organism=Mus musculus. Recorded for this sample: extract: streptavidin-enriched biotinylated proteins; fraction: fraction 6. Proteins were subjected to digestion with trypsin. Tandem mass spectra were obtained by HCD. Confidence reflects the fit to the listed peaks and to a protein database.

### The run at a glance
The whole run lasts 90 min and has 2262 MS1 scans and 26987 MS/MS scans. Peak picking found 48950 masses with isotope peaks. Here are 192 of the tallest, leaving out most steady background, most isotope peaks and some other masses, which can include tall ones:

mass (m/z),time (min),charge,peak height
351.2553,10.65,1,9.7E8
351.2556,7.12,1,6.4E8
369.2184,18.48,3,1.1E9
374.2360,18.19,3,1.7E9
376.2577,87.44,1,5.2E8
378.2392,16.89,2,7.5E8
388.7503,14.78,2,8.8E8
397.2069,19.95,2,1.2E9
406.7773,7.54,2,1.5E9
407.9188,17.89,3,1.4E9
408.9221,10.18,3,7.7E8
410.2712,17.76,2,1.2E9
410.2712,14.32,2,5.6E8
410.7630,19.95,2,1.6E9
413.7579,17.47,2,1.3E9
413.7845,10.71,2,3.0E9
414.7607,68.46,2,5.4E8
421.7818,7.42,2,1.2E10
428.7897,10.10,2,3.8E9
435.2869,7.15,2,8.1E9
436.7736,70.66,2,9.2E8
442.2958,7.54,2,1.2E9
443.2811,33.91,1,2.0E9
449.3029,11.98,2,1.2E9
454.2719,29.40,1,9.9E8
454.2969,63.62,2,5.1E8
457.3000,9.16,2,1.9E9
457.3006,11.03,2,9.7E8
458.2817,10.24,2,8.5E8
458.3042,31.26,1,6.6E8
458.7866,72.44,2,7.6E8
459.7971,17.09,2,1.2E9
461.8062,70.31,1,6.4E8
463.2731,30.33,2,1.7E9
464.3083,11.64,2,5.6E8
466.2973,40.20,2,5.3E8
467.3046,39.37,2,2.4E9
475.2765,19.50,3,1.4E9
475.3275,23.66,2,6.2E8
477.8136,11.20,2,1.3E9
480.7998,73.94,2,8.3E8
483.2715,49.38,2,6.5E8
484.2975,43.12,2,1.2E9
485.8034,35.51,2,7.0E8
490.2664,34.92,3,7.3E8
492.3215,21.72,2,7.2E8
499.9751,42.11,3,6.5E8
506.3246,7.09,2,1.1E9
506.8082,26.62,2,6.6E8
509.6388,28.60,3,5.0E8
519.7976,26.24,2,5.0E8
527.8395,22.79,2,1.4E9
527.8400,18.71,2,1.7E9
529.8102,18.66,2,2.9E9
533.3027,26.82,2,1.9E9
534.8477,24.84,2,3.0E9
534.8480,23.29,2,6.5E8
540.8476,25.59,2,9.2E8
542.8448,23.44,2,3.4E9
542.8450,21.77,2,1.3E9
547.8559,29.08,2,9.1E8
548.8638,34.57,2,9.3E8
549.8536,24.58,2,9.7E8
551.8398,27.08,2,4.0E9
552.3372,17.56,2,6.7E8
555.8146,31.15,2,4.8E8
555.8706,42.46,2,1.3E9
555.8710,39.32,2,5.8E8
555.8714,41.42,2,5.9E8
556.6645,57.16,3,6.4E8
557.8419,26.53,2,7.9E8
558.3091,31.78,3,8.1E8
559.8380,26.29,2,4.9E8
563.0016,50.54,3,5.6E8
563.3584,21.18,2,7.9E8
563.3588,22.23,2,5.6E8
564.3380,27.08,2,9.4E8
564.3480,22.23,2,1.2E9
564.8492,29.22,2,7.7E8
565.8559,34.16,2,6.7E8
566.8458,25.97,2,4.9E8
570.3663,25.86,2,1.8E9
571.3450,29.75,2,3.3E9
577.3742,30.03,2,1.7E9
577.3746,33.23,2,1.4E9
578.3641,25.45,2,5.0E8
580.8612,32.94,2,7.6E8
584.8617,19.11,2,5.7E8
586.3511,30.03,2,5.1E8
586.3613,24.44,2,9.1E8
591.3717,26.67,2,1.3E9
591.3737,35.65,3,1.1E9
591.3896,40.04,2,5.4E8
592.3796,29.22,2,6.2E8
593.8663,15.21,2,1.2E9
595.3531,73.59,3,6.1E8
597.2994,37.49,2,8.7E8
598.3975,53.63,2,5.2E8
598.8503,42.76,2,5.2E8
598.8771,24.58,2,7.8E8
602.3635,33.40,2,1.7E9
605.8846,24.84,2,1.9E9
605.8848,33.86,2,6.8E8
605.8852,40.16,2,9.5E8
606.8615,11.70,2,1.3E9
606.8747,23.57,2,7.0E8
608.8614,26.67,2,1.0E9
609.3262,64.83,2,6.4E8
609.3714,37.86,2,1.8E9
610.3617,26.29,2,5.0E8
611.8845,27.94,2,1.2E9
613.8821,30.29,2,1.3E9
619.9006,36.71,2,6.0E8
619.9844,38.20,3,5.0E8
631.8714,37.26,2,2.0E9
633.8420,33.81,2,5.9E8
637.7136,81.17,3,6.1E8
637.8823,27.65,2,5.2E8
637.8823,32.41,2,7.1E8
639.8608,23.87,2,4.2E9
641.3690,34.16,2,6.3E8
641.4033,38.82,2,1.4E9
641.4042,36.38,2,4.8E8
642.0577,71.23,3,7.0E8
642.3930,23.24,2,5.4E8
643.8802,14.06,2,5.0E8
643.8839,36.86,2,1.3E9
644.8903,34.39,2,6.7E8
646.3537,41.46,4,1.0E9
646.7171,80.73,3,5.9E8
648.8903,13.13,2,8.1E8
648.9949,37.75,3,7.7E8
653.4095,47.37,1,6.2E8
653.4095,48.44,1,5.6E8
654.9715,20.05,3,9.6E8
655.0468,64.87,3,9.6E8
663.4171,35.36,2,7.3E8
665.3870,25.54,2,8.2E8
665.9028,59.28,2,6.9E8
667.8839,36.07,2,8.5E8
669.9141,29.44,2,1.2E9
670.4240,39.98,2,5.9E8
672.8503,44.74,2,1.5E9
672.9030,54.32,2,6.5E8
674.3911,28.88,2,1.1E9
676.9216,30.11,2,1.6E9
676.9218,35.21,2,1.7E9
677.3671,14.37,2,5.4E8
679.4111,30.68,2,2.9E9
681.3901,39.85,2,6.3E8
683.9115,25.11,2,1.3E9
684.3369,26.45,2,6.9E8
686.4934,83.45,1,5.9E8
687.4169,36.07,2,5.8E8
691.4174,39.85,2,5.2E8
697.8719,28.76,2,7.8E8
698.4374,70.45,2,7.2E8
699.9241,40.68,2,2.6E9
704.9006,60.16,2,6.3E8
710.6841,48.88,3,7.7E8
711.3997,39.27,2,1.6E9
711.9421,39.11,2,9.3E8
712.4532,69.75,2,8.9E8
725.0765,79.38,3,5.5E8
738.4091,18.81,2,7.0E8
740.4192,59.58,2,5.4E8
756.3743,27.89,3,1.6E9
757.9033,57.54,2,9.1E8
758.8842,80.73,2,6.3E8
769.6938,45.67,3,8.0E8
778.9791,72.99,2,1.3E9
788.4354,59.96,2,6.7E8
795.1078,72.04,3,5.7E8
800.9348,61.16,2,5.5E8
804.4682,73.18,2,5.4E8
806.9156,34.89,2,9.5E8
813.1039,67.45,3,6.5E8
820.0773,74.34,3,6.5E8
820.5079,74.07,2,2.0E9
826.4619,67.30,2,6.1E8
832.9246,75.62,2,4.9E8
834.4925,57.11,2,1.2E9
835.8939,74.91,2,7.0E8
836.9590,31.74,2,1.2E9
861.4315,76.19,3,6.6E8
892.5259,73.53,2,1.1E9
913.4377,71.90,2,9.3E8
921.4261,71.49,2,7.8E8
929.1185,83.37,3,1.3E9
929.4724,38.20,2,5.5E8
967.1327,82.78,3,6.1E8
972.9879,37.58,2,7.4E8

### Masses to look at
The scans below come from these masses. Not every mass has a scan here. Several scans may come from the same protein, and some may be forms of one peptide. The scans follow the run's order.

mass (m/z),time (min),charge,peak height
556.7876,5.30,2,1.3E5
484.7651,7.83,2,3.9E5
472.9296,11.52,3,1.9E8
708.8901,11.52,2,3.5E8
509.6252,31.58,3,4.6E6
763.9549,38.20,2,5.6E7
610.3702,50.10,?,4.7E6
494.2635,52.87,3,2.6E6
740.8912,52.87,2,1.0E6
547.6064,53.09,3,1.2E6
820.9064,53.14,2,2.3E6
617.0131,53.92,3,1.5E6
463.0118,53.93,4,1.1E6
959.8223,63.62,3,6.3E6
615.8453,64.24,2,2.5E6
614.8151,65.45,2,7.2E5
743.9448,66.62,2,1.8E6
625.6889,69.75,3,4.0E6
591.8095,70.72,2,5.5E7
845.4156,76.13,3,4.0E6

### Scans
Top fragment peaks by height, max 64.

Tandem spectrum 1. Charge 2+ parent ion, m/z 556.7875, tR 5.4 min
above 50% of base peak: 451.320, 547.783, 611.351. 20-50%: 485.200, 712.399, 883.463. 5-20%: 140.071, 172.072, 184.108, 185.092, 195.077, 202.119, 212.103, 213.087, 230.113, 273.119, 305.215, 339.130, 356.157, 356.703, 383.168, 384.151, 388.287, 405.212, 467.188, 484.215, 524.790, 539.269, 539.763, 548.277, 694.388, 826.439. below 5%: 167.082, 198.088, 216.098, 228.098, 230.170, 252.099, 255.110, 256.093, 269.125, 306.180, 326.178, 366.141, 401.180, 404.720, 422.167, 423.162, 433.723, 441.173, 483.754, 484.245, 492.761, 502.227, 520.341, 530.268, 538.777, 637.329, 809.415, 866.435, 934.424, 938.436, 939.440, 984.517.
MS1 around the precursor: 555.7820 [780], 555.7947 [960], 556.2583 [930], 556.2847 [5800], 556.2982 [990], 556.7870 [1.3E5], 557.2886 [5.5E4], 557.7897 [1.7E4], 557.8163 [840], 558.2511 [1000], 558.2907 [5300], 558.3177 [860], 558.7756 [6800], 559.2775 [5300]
Peak identities: 451.320 is y1; 611.351 is y2; 712.399 is y3; 826.439 is y4; 883.463 is y5; 984.517 is y6; 492.761 is y6^2; 230.113 is b2; 401.180 is b4; 502.227 is b5; 694.388 is y3-H2O; 809.415 is y4-NH3; 404.720 is y4-H2O^2; 405.212 is y4-NH3^2; 866.435 is y5-NH3; 433.723 is y5-NH3^2; 483.754 is y6-H2O^2; 484.245 is y6-NH3^2; 212.103 is b2-H2O; 213.087 is b2-NH3; 269.125 is b3-H2O; 383.168 is b4-H2O; 384.151 is b4-NH3; 484.215 is b5-H2O; 485.200 is b5-NH3; 202.119 is a2; 547.783 is parent-H2O^2; 548.277 is parent-NH3^2; 172.072 is internal GN; 198.088 is internal NT-H2O; 216.098 is internal NT; 255.110 is internal TGN-H2O; 273.119 is internal TGN; 305.215 is intact tag
Peptide: QTGNTC[Carbamidomethyl]K[TMTpro] (prob. 99%)
From: Synaptophysin (Syp, Q62277)

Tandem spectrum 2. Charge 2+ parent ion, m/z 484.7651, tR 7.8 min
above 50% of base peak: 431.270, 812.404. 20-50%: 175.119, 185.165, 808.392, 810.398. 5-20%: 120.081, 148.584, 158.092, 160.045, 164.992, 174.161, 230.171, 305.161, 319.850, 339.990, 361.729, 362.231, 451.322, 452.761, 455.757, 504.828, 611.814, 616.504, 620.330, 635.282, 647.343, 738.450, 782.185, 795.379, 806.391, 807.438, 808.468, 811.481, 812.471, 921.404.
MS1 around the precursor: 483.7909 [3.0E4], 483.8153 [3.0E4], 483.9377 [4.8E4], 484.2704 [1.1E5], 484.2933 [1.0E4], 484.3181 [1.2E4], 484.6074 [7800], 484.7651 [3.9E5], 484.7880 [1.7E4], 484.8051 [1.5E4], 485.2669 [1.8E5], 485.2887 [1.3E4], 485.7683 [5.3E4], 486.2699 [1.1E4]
Peak identities: -
Peptide: unidentified

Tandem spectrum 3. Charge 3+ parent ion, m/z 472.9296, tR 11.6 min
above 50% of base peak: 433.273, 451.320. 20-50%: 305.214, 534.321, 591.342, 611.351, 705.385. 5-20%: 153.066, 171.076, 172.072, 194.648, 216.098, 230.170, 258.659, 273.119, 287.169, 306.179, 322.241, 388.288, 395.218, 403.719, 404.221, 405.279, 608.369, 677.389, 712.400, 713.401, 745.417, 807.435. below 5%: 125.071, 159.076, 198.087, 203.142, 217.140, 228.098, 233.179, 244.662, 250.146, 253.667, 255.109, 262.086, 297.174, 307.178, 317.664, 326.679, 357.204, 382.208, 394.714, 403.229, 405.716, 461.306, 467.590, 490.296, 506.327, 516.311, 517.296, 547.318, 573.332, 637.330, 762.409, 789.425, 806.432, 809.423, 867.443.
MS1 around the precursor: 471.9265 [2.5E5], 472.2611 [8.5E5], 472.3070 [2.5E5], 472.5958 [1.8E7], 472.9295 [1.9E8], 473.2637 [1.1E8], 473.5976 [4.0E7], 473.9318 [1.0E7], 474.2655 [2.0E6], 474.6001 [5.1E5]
Compared with scan 1, the neutral mass is about 304.21 Da heavier. The peaks in common include that scan's y1, y2 and y3. Moved by the same mass: scan 1's b2 to 534.321, b4 to 705.385, b5 to 806.432.
Peak identities: 451.320 is y1; 611.351 is y2; 306.179 is y2^2; 712.400 is y3; 433.273 is b1; 534.321 is b2; 591.342 is b3; 705.385 is b4; 806.432 is b5; 516.311 is b2-H2O; 517.296 is b2-NH3; 573.332 is b3-H2O; 405.279 is a1; 506.327 is a2; 677.389 is a4; 159.076 is internal TG; 172.072 is internal GN; 198.087 is internal NT-H2O; 216.098 is internal NT; 255.109 is internal TGN-H2O; 262.086 is internal TC[Carbamidomethyl]; 273.119 is internal TGN; 305.214 is intact tag
Peptide: [TMTpro]-QTGNTC[Carbamidomethyl]K[TMTpro] (prob. 99%)
From: Synaptophysin (Syp, Q62277)

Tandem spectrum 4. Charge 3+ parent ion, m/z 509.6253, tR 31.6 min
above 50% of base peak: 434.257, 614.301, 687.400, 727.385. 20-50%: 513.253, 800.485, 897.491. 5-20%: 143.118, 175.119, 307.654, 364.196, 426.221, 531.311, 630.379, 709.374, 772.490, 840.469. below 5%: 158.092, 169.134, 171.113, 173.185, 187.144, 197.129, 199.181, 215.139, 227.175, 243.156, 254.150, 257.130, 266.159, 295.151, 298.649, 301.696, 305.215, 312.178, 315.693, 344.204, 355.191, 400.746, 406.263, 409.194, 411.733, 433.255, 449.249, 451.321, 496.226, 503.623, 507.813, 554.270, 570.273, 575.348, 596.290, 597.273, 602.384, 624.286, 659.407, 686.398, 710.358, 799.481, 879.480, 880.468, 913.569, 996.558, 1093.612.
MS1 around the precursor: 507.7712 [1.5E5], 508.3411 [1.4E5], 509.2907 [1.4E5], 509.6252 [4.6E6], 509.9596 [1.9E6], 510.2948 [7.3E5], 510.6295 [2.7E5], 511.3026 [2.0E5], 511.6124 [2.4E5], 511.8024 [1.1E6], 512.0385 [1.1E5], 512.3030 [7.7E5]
Peak identities: 175.119 is y1; 312.178 is y2; 426.221 is y3; 513.253 is y4; 257.130 is y4^2; 614.301 is y5; 307.654 is y5^2; 727.385 is y6; 364.196 is y6^2; 840.469 is y7; 897.491 is y8; 449.249 is y8^2; 996.558 is y9; 1093.612 is y10; 434.257 is b1; 531.311 is b2; 630.379 is b3; 687.400 is b4; 800.485 is b5; 913.569 is b6; 158.092 is y1-NH3; 295.151 is y2-NH3; 409.194 is y3-NH3; 496.226 is y4-NH3; 596.290 is y5-H2O; 597.273 is y5-NH3; 298.649 is y5-H2O^2; 709.374 is y6-H2O; 710.358 is y6-NH3; 355.191 is y6-H2O^2; 411.733 is y7-H2O^2; 879.480 is y8-H2O; 880.468 is y8-NH3; 406.263 is a1; 602.384 is a3; 659.407 is a4; 772.490 is a5; 503.623 is parent-H2O^3; 143.118 is internal GI-CO; 169.134 is internal PV-CO; 171.113 is internal GI; 187.144 is internal LT-CO; 197.129 is internal PV; 199.181 is internal IL-CO; 215.139 is internal LT; 227.175 is internal IL; 254.150 is internal PVG; 305.215 is intact tag
Peptide: [TMTpro]-EPVGILTSNHR (prob. 99%)
From: Carnitine O-acetyltransferase (Crat, P47934)

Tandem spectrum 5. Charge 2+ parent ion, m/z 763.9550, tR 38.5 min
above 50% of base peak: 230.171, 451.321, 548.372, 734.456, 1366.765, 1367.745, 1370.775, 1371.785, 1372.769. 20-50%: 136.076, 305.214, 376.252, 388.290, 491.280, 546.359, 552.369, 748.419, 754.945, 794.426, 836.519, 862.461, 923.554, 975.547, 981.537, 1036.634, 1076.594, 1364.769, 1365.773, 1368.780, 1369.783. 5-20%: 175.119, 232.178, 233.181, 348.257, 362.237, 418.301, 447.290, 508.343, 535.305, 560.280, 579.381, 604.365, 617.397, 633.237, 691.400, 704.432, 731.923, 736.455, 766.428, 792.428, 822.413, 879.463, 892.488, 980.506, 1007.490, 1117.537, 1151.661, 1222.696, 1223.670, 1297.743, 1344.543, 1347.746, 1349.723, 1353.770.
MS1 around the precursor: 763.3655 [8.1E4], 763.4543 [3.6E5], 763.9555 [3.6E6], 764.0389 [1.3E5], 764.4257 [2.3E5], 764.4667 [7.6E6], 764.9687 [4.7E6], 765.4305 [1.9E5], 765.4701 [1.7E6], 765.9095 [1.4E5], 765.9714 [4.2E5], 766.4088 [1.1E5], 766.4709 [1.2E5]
Peak identities: 451.321 is y1; 552.369 is y2; 836.519 is y5; 923.554 is y6; 1036.634 is y7; 1151.661 is y8; 376.252 is b1; 491.280 is b2; 604.365 is b3; 691.400 is b4; 748.419 is b5; 862.461 is b6; 975.547 is b7; 1076.594 is b8; 348.257 is a1; 754.945 is parent-H2O^2; 305.214 is intact tag
Peptide: [TMTpro]-ADISGNITK[TMTpro] (prob. 99%)
From: Glycolipid transfer protein (Gltp, Q9JL62)

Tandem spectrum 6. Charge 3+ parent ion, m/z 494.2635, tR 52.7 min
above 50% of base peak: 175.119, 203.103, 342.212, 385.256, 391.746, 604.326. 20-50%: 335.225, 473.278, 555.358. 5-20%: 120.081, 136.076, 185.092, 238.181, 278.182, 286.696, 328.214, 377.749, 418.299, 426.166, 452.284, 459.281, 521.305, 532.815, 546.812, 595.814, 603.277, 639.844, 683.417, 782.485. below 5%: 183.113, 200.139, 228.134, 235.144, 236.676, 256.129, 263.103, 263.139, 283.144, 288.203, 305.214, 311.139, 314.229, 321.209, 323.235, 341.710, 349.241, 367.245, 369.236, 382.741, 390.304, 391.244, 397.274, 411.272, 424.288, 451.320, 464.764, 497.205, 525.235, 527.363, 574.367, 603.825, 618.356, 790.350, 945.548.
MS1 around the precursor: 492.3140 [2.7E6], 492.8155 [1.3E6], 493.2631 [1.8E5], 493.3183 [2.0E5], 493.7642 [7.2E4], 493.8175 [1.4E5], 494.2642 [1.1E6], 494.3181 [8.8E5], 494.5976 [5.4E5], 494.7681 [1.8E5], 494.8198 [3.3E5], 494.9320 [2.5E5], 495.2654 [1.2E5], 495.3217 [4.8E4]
Peak identities: 203.103 is y2; 418.299 is b1; 555.358 is b2; 278.182 is b2^2; 683.417 is b3; 342.212 is b3^2; 782.485 is b4; 391.746 is b4^2; 945.548 is b5; 473.278 is b5^2; 546.812 is b6^2; 604.326 is b7^2; 639.844 is b8^2; 185.092 is y2-H2O; 256.129 is y3-H2O; 382.741 is b4-H2O^2; 464.764 is b5-NH3^2; 595.814 is b7-NH3^2; 390.304 is a1; 527.363 is a2; 200.139 is internal QV-CO; 228.134 is internal QV; 235.144 is internal VY-CO; 263.103 is internal FD; 263.139 is internal VY; 283.144 is internal YF-CO; 311.139 is internal YF; 426.166 is internal YFD; 497.205 is internal YFDA; 525.235 is internal VYFD; 120.081 is imm F; 136.076 is imm Y; 305.214 is intact tag
Peptide: [TMTpro]-LHQVYFDAPS (prob. 99%)
From: Synaptophysin (Syp, Q62277)

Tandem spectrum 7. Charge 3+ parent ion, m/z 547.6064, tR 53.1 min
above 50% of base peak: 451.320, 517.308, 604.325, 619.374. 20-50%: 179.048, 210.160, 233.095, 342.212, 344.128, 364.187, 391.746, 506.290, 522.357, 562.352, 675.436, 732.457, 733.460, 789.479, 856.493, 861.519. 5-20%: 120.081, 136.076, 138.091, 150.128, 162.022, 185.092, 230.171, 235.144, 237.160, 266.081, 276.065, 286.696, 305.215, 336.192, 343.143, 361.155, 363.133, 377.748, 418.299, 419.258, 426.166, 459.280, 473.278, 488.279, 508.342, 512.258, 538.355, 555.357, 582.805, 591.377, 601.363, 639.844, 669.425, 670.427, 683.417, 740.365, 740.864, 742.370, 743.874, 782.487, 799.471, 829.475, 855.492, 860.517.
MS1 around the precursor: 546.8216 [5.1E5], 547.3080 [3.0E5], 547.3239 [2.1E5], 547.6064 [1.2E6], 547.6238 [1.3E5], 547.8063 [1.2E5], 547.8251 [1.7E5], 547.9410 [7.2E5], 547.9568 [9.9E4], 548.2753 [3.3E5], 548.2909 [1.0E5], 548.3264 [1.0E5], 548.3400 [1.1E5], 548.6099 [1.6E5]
Against scan 6, the neutral mass is about 160.03 Da heavier. Recurring here: scan 6's b2, b3, b3^2, b4, b4^2, b5^2, b7^2 and b8^2. Shifted by that mass: that scan's y2 to 363.133 (y3 here).
Peak identities: 179.048 is y1; 266.081 is y2; 363.133 is y3; 418.299 is b1; 555.357 is b2; 683.417 is b3; 342.212 is b3^2; 782.487 is b4; 391.746 is b4^2; 473.278 is b5^2; 604.325 is b7^2; 639.844 is b8^2; 426.166 is internal YFD; 120.081 is imm F; 136.076 is imm Y; 305.215 is intact tag
Peptide: [TMTpro]-LHQVYFDAPSC[Carbamidomethyl] (prob. 99%)
From: Synaptophysin (Syp, Q62277)

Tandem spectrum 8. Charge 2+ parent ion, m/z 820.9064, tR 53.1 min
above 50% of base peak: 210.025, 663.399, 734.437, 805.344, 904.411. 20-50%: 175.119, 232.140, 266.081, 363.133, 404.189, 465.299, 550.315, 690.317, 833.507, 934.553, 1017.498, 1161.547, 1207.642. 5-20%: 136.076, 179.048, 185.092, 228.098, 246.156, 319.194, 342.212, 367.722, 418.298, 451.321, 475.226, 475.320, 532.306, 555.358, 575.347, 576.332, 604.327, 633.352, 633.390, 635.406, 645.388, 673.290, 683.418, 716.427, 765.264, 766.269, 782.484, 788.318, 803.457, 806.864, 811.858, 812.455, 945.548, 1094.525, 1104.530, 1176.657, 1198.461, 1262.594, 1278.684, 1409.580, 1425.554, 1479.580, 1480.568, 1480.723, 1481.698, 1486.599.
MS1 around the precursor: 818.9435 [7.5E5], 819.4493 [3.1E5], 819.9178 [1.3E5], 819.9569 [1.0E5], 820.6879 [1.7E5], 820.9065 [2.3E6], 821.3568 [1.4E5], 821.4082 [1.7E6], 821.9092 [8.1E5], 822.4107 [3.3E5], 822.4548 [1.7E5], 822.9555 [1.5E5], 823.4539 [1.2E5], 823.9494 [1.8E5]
Same neutral mass as scan 7, at another charge and at about the same time. Shared peaks include scan 7's b1, b2, b3, b4, b7^2, y1, y2 and y3.
Peak identities: 179.048 is y1; 266.081 is y2; 363.133 is y3; 418.298 is b1; 555.358 is b2; 683.418 is b3; 782.484 is b4; 945.548 is b5; 1207.642 is b7; 604.327 is b7^2; 1278.684 is b8; 136.076 is imm Y
Peptide: [TMTpro]-LHQVYFDAPSC[Carbamidomethyl] (prob. 90%)
From: Synaptophysin (Syp, Q62277)

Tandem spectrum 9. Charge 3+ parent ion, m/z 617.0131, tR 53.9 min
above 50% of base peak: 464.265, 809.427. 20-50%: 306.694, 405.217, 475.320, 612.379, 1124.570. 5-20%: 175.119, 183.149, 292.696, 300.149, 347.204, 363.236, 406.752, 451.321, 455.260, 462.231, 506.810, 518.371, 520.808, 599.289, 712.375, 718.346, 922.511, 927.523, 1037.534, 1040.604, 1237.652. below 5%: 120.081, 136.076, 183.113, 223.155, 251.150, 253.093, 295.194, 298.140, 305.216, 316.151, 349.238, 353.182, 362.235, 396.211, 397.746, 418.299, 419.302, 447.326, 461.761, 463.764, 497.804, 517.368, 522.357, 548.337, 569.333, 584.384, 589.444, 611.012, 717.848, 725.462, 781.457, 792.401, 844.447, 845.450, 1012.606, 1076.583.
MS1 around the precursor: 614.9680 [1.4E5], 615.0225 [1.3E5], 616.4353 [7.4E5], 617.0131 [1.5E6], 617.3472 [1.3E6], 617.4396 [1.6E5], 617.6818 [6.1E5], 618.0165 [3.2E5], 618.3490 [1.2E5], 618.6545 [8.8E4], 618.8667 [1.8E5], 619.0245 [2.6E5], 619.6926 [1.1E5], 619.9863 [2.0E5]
Peak identities: 175.119 is y1; 347.204 is y3; 462.231 is y4; 599.289 is y5; 300.149 is y5^2; 712.375 is y6; 809.427 is y7; 405.217 is y7^2; 922.511 is y8; 461.761 is y8^2; 1037.534 is y9; 1124.570 is y10; 1237.652 is y11; 362.235 is b1; 475.320 is b2; 612.379 is b3; 306.694 is b3^2; 725.462 is b4; 363.236 is b4^2; 406.752 is b5^2; 927.523 is b6; 464.265 is b6^2; 1040.604 is b7; 520.808 is b7^2; 569.333 is b8^2; 792.401 is y7-NH3; 396.211 is y7-H2O^2; 397.746 is b5-H2O^2; 455.260 is b6-H2O^2; 447.326 is a2; 584.384 is a3; 1012.606 is a7; 611.012 is parent-H2O^3; 223.155 is internal LH-CO; 251.150 is internal LH; 253.093 is internal HD; 298.140 is internal LSD-H2O; 316.151 is internal LSD; 305.216 is intact tag
Peptide: [TMTpro]-GLHLSDIPIHDATR (prob. 99%)
From: Guanylate cyclase soluble subunit alpha-2 (Gucy1a2, F8VQK3)

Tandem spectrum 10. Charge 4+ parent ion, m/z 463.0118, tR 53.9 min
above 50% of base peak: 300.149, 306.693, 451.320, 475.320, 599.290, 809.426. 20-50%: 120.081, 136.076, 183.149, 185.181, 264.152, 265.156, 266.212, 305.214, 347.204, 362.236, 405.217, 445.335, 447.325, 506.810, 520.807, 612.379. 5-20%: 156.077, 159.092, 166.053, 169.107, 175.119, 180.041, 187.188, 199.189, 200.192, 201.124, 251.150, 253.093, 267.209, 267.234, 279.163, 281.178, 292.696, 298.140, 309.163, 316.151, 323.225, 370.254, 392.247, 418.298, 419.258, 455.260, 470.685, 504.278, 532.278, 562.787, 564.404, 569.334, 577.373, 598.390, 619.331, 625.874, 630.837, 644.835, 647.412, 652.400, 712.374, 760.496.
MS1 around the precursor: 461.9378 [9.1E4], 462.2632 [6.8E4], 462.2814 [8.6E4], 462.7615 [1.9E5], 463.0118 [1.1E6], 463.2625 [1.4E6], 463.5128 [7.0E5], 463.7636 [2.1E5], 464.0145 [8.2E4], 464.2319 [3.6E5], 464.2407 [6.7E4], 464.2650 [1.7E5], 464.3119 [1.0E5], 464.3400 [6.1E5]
The same neutral mass as scan 9, at another charge and at about the same time. The peaks in common include that scan's b8^2, y1, y3, y5, y5^2, y6, y7 and y7^2.
Peak identities: 175.119 is y1; 347.204 is y3; 599.290 is y5; 300.149 is y5^2; 712.374 is y6; 809.426 is y7; 405.217 is y7^2; 562.787 is y10^2; 619.331 is y11^2; 362.236 is b1; 475.320 is b2; 612.379 is b3; 306.693 is b3^2; 520.807 is b7^2; 569.334 is b8^2; 625.874 is b9^2; 455.260 is b6-H2O^2; 447.325 is a2; 201.124 is internal LS; 251.150 is internal LH; 253.093 is internal HD; 298.140 is internal LSD-H2O; 316.151 is internal LSD; 305.214 is intact tag
Peptide: [TMTpro]-GLHLSDIPIHDATR (prob. 99%)
From: Guanylate cyclase soluble subunit alpha-2 (Gucy1a2, F8VQK3)

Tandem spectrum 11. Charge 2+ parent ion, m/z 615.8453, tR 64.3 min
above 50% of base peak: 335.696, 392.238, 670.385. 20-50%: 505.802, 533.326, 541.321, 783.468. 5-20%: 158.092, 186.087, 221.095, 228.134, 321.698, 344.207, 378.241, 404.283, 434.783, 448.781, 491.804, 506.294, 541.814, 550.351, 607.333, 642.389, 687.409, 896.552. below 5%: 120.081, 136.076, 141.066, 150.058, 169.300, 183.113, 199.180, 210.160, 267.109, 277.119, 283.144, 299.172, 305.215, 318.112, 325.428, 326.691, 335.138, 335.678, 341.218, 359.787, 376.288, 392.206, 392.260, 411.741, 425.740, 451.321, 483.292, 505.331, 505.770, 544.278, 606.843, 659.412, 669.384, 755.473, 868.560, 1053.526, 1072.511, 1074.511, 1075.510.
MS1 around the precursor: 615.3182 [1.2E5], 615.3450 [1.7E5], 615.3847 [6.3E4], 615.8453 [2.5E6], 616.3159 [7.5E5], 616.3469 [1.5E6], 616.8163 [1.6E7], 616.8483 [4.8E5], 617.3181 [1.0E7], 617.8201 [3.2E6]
Peak identities: 150.058 is y1; 221.095 is y2; 335.138 is y3; 404.283 is b1; 533.326 is b2; 670.385 is b3; 783.468 is b4; 392.238 is b4^2; 896.552 is b5; 448.781 is b5^2; 505.802 is b6^2; 541.321 is b7^2; 318.112 is y3-NH3; 544.278 is y5-NH3; 376.288 is a1; 505.331 is a2; 642.389 is a3; 755.473 is a4; 868.560 is a5; 606.843 is parent-H2O^2; 607.333 is parent-NH3^2; 158.092 is internal NA-CO; 186.087 is internal NA; 228.134 is internal IN; 267.109 is internal EH; 299.172 is internal INA; 341.218 is internal LIN; 305.215 is intact tag
Peptide: [TMTpro]-VEHLINAM (prob. 99%)
From: Plexin-A2 (Plxna2, P70207)

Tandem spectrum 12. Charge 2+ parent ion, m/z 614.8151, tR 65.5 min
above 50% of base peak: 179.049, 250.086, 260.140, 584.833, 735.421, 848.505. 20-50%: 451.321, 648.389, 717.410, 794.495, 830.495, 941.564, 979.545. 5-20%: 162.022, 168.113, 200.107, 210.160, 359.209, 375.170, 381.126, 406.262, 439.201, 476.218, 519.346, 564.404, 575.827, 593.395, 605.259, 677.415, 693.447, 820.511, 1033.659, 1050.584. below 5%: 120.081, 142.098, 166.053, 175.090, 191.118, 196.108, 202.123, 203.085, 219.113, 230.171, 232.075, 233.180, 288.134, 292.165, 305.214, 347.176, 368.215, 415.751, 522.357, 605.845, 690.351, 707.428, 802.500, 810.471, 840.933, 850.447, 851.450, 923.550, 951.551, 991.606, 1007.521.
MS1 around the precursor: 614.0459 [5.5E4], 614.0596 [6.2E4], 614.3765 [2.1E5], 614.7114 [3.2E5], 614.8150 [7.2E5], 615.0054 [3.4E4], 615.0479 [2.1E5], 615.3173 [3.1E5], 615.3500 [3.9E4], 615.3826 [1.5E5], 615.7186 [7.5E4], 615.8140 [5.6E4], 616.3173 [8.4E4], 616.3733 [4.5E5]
Peak identities: 179.049 is y1; 250.086 is y2; 381.126 is y3; 406.262 is b1; 519.346 is b2; 648.389 is b3; 735.421 is b4; 848.505 is b5; 979.545 is b6; 1050.584 is b7; 232.075 is y2-H2O; 717.410 is b4-H2O; 830.495 is b5-H2O; 707.428 is a4; 820.511 is a5; 951.551 is a6; 175.090 is internal MA-CO; 203.085 is internal MA; 305.214 is intact tag
Peptide: [TMTpro]-TLESIMAC[Carbamidomethyl] (prob. 99%)
From: Guanine nucleotide-binding protein G(q) subunit alpha (Gnaq, P21279)

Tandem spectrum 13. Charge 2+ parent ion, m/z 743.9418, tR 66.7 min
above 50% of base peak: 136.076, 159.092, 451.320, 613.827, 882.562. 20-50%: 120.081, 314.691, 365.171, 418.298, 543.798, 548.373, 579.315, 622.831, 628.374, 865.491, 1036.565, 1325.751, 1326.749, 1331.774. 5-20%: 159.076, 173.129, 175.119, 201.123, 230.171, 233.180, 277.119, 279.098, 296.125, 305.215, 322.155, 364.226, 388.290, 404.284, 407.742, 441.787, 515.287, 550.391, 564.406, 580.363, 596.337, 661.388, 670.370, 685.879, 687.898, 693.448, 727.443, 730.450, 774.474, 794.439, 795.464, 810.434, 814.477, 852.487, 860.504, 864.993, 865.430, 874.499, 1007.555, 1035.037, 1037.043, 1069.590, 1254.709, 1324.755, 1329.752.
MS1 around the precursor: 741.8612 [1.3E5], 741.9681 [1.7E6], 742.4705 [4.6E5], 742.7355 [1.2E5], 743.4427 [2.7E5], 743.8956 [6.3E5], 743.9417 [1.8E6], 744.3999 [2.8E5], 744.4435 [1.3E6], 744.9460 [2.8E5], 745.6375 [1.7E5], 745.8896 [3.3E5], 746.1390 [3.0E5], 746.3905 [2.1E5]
Peak identities: 451.320 is y1; 580.363 is y2; 693.448 is y3; 865.491 is y5; 1069.590 is y7; 418.298 is b1; 794.439 is b5; 1036.565 is b7; 120.081 is imm F; 305.215 is intact tag
Peptide: [TMTpro]-LFGGDLEK[TMTpro] (prob. 95%)
From: Rho GTPase activating protein 4 (Arhgap4, B1AUY3)

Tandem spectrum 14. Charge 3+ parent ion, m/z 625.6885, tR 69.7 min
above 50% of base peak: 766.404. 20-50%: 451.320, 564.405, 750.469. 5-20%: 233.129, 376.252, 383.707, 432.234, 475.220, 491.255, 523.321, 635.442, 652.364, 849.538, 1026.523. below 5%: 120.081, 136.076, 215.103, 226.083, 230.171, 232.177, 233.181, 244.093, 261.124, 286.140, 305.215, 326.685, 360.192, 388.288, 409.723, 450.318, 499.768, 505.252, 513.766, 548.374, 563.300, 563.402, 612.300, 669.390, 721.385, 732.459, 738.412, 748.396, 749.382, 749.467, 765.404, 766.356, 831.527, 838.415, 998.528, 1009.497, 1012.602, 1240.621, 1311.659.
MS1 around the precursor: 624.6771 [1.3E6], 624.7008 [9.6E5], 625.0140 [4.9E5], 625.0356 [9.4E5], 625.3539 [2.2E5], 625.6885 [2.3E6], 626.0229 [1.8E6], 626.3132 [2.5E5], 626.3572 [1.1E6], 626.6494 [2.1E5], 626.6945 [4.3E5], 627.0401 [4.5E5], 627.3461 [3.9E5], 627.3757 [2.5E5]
Peak identities: 451.320 is y1; 564.405 is y2; 635.442 is y3; 750.469 is y4; 849.538 is y5; 1012.602 is y6; 376.252 is b1; 523.321 is b2; 652.364 is b3; 766.404 is b4; 1026.523 is b6; 1240.621 is b8; 1311.659 is b9; 732.459 is y4-H2O; 831.527 is y5-H2O; 748.396 is b4-H2O; 749.382 is b4-NH3; 1009.497 is b6-NH3; 738.412 is a4; 998.528 is a6; 215.103 is internal VD; 226.083 is internal EN-H2O; 233.129 is internal PY-CO; 244.093 is internal EN; 261.124 is internal PY; 286.140 is internal VDA; 360.192 is internal PYV; 475.220 is internal PYVD; 120.081 is imm F; 136.076 is imm Y; 305.215 is intact tag
Peptide: [TMTpro]-AFENPYVDAIK[TMTpro] (prob. 99%)
From: Guanine nucleotide-binding protein G(q) subunit alpha (Gnaq, P21279)

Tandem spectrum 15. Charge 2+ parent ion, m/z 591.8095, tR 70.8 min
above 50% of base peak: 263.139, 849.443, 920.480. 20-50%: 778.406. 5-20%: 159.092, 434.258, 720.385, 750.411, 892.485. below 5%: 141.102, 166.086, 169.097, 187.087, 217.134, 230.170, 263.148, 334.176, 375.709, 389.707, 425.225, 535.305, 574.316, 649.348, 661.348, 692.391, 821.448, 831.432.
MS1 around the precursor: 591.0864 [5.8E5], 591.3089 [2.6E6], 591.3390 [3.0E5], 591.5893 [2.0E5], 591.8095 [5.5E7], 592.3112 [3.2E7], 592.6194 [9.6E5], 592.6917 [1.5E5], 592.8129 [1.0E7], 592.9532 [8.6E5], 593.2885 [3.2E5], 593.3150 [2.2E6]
Peak identities: 166.086 is y1; 263.139 is y2; 334.176 is y3; 434.258 is b1; 535.305 is b2; 778.406 is b4; 849.443 is b5; 920.480 is b6; 574.316 is b3-H2O; 831.432 is b5-H2O; 750.411 is a4; 821.448 is a5; 892.485 is a6; 141.102 is internal AP-CO; 169.097 is internal AP; 159.092 is imm W
Peptide: [TMTpro]-ETGWAAPF (prob. 99%)
From: Synaptophysin (Syp, Q62277)

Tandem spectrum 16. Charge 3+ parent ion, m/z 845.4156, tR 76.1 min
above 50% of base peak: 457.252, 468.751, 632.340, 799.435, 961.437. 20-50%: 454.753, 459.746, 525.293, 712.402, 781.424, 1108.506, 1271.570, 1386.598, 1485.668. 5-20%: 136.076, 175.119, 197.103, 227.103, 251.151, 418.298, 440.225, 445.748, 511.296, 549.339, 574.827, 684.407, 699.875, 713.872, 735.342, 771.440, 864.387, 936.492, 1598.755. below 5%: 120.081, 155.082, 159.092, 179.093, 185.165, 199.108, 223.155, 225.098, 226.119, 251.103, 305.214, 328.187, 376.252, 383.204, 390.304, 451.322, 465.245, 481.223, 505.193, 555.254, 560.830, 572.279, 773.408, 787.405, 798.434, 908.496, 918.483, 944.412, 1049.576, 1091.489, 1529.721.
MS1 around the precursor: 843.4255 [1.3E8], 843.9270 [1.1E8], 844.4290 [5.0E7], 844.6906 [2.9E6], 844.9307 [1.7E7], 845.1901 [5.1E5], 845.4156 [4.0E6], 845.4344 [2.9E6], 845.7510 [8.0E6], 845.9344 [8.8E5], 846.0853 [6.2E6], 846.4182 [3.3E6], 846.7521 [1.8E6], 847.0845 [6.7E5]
Peak identities: 175.119 is y1; 457.252 is y4; 572.279 is y5; 735.342 is y6; 864.387 is y7; 961.437 is y8; 481.223 is y8^2; 1108.506 is y9; 1271.570 is y10; 1386.598 is y11; 1485.668 is y12; 1598.755 is y13; 418.298 is b1; 549.339 is b2; 712.402 is b3; 799.435 is b4; 936.492 is b5; 468.751 is b5^2; 1049.576 is b6; 525.293 is b6^2; 574.827 is b7^2; 632.340 is b8^2; 713.872 is b9^2; 787.405 is b10^2; 383.204 is y3-NH3; 440.225 is y4-NH3; 555.254 is y5-NH3; 944.412 is y8-NH3; 1091.489 is y9-NH3; 781.424 is b4-H2O; 918.483 is b5-H2O; 459.746 is b5-H2O^2; 390.304 is a1; 684.407 is a3; 771.440 is a4; 908.496 is a5; 155.082 is internal GP; 197.103 is internal SH-CO; 199.108 is internal PE-CO; 223.155 is internal HL-CO; 225.098 is internal SH; 226.119 is internal PQ; 227.103 is internal PE; 251.103 is internal YS; 251.151 is internal HL; 328.187 is internal LVD; 465.245 is internal HLVD; 505.193 is internal PEYD; 120.081 is imm F; 136.076 is imm Y; 305.214 is intact tag
Peptide: [TMTpro]-IMYSHLVDYFPEYDGPQR (prob. 99%)
From: Guanine nucleotide-binding protein G(q) subunit alpha (Gnaq, P21279)

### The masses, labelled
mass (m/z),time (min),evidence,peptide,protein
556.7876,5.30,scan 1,QTGNTC[Carbamidomethyl]K[TMTpro],Syp
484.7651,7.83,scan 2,unlabelled,-
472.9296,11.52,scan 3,[TMTpro]-QTGNTC[Carbamidomethyl]K[TMTpro],Syp
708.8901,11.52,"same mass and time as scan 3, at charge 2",[TMTpro]-QTGNTC[Carbamidomethyl]K[TMTpro],Syp
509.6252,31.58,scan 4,[TMTpro]-EPVGILTSNHR,Crat
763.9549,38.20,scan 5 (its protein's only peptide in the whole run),[TMTpro]-ADISGNITK[TMTpro],Gltp (rests on one peptide)
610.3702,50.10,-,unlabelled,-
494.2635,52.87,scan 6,[TMTpro]-LHQVYFDAPS,Syp
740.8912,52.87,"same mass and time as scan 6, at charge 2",[TMTpro]-LHQVYFDAPS,Syp
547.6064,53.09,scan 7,[TMTpro]-LHQVYFDAPSC[Carbamidomethyl],Syp
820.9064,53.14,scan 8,[TMTpro]-LHQVYFDAPSC[Carbamidomethyl],Syp
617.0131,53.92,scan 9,[TMTpro]-GLHLSDIPIHDATR,Gucy1a2
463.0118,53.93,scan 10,[TMTpro]-GLHLSDIPIHDATR,Gucy1a2
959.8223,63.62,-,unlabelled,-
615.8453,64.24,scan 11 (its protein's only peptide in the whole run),[TMTpro]-VEHLINAM,Plxna2 (rests on one peptide)
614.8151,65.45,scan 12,[TMTpro]-TLESIMAC[Carbamidomethyl],Gnaq
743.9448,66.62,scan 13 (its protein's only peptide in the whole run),[TMTpro]-LFGGDLEK[TMTpro],Arhgap4 (rests on one peptide)
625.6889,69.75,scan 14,[TMTpro]-AFENPYVDAIK[TMTpro],Gnaq
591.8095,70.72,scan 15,[TMTpro]-ETGWAAPF,Syp
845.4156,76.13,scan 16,[TMTpro]-IMYSHLVDYFPEYDGPQR,Gnaq

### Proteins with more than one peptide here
- Scans 1, 3, 6, 7, 8 and 15: 4 peptides of Synaptophysin (Syp, Q62277). These scans cover residues 77-87, 186-192 and 226-233 of its 314 residues.
- Scans 12, 14 and 16: 3 peptides of Guanine nucleotide-binding protein G(q) subunit alpha (Gnaq, P21279). These scans cover residues 2-9, 123-133 and 283-300 of its 359 residues.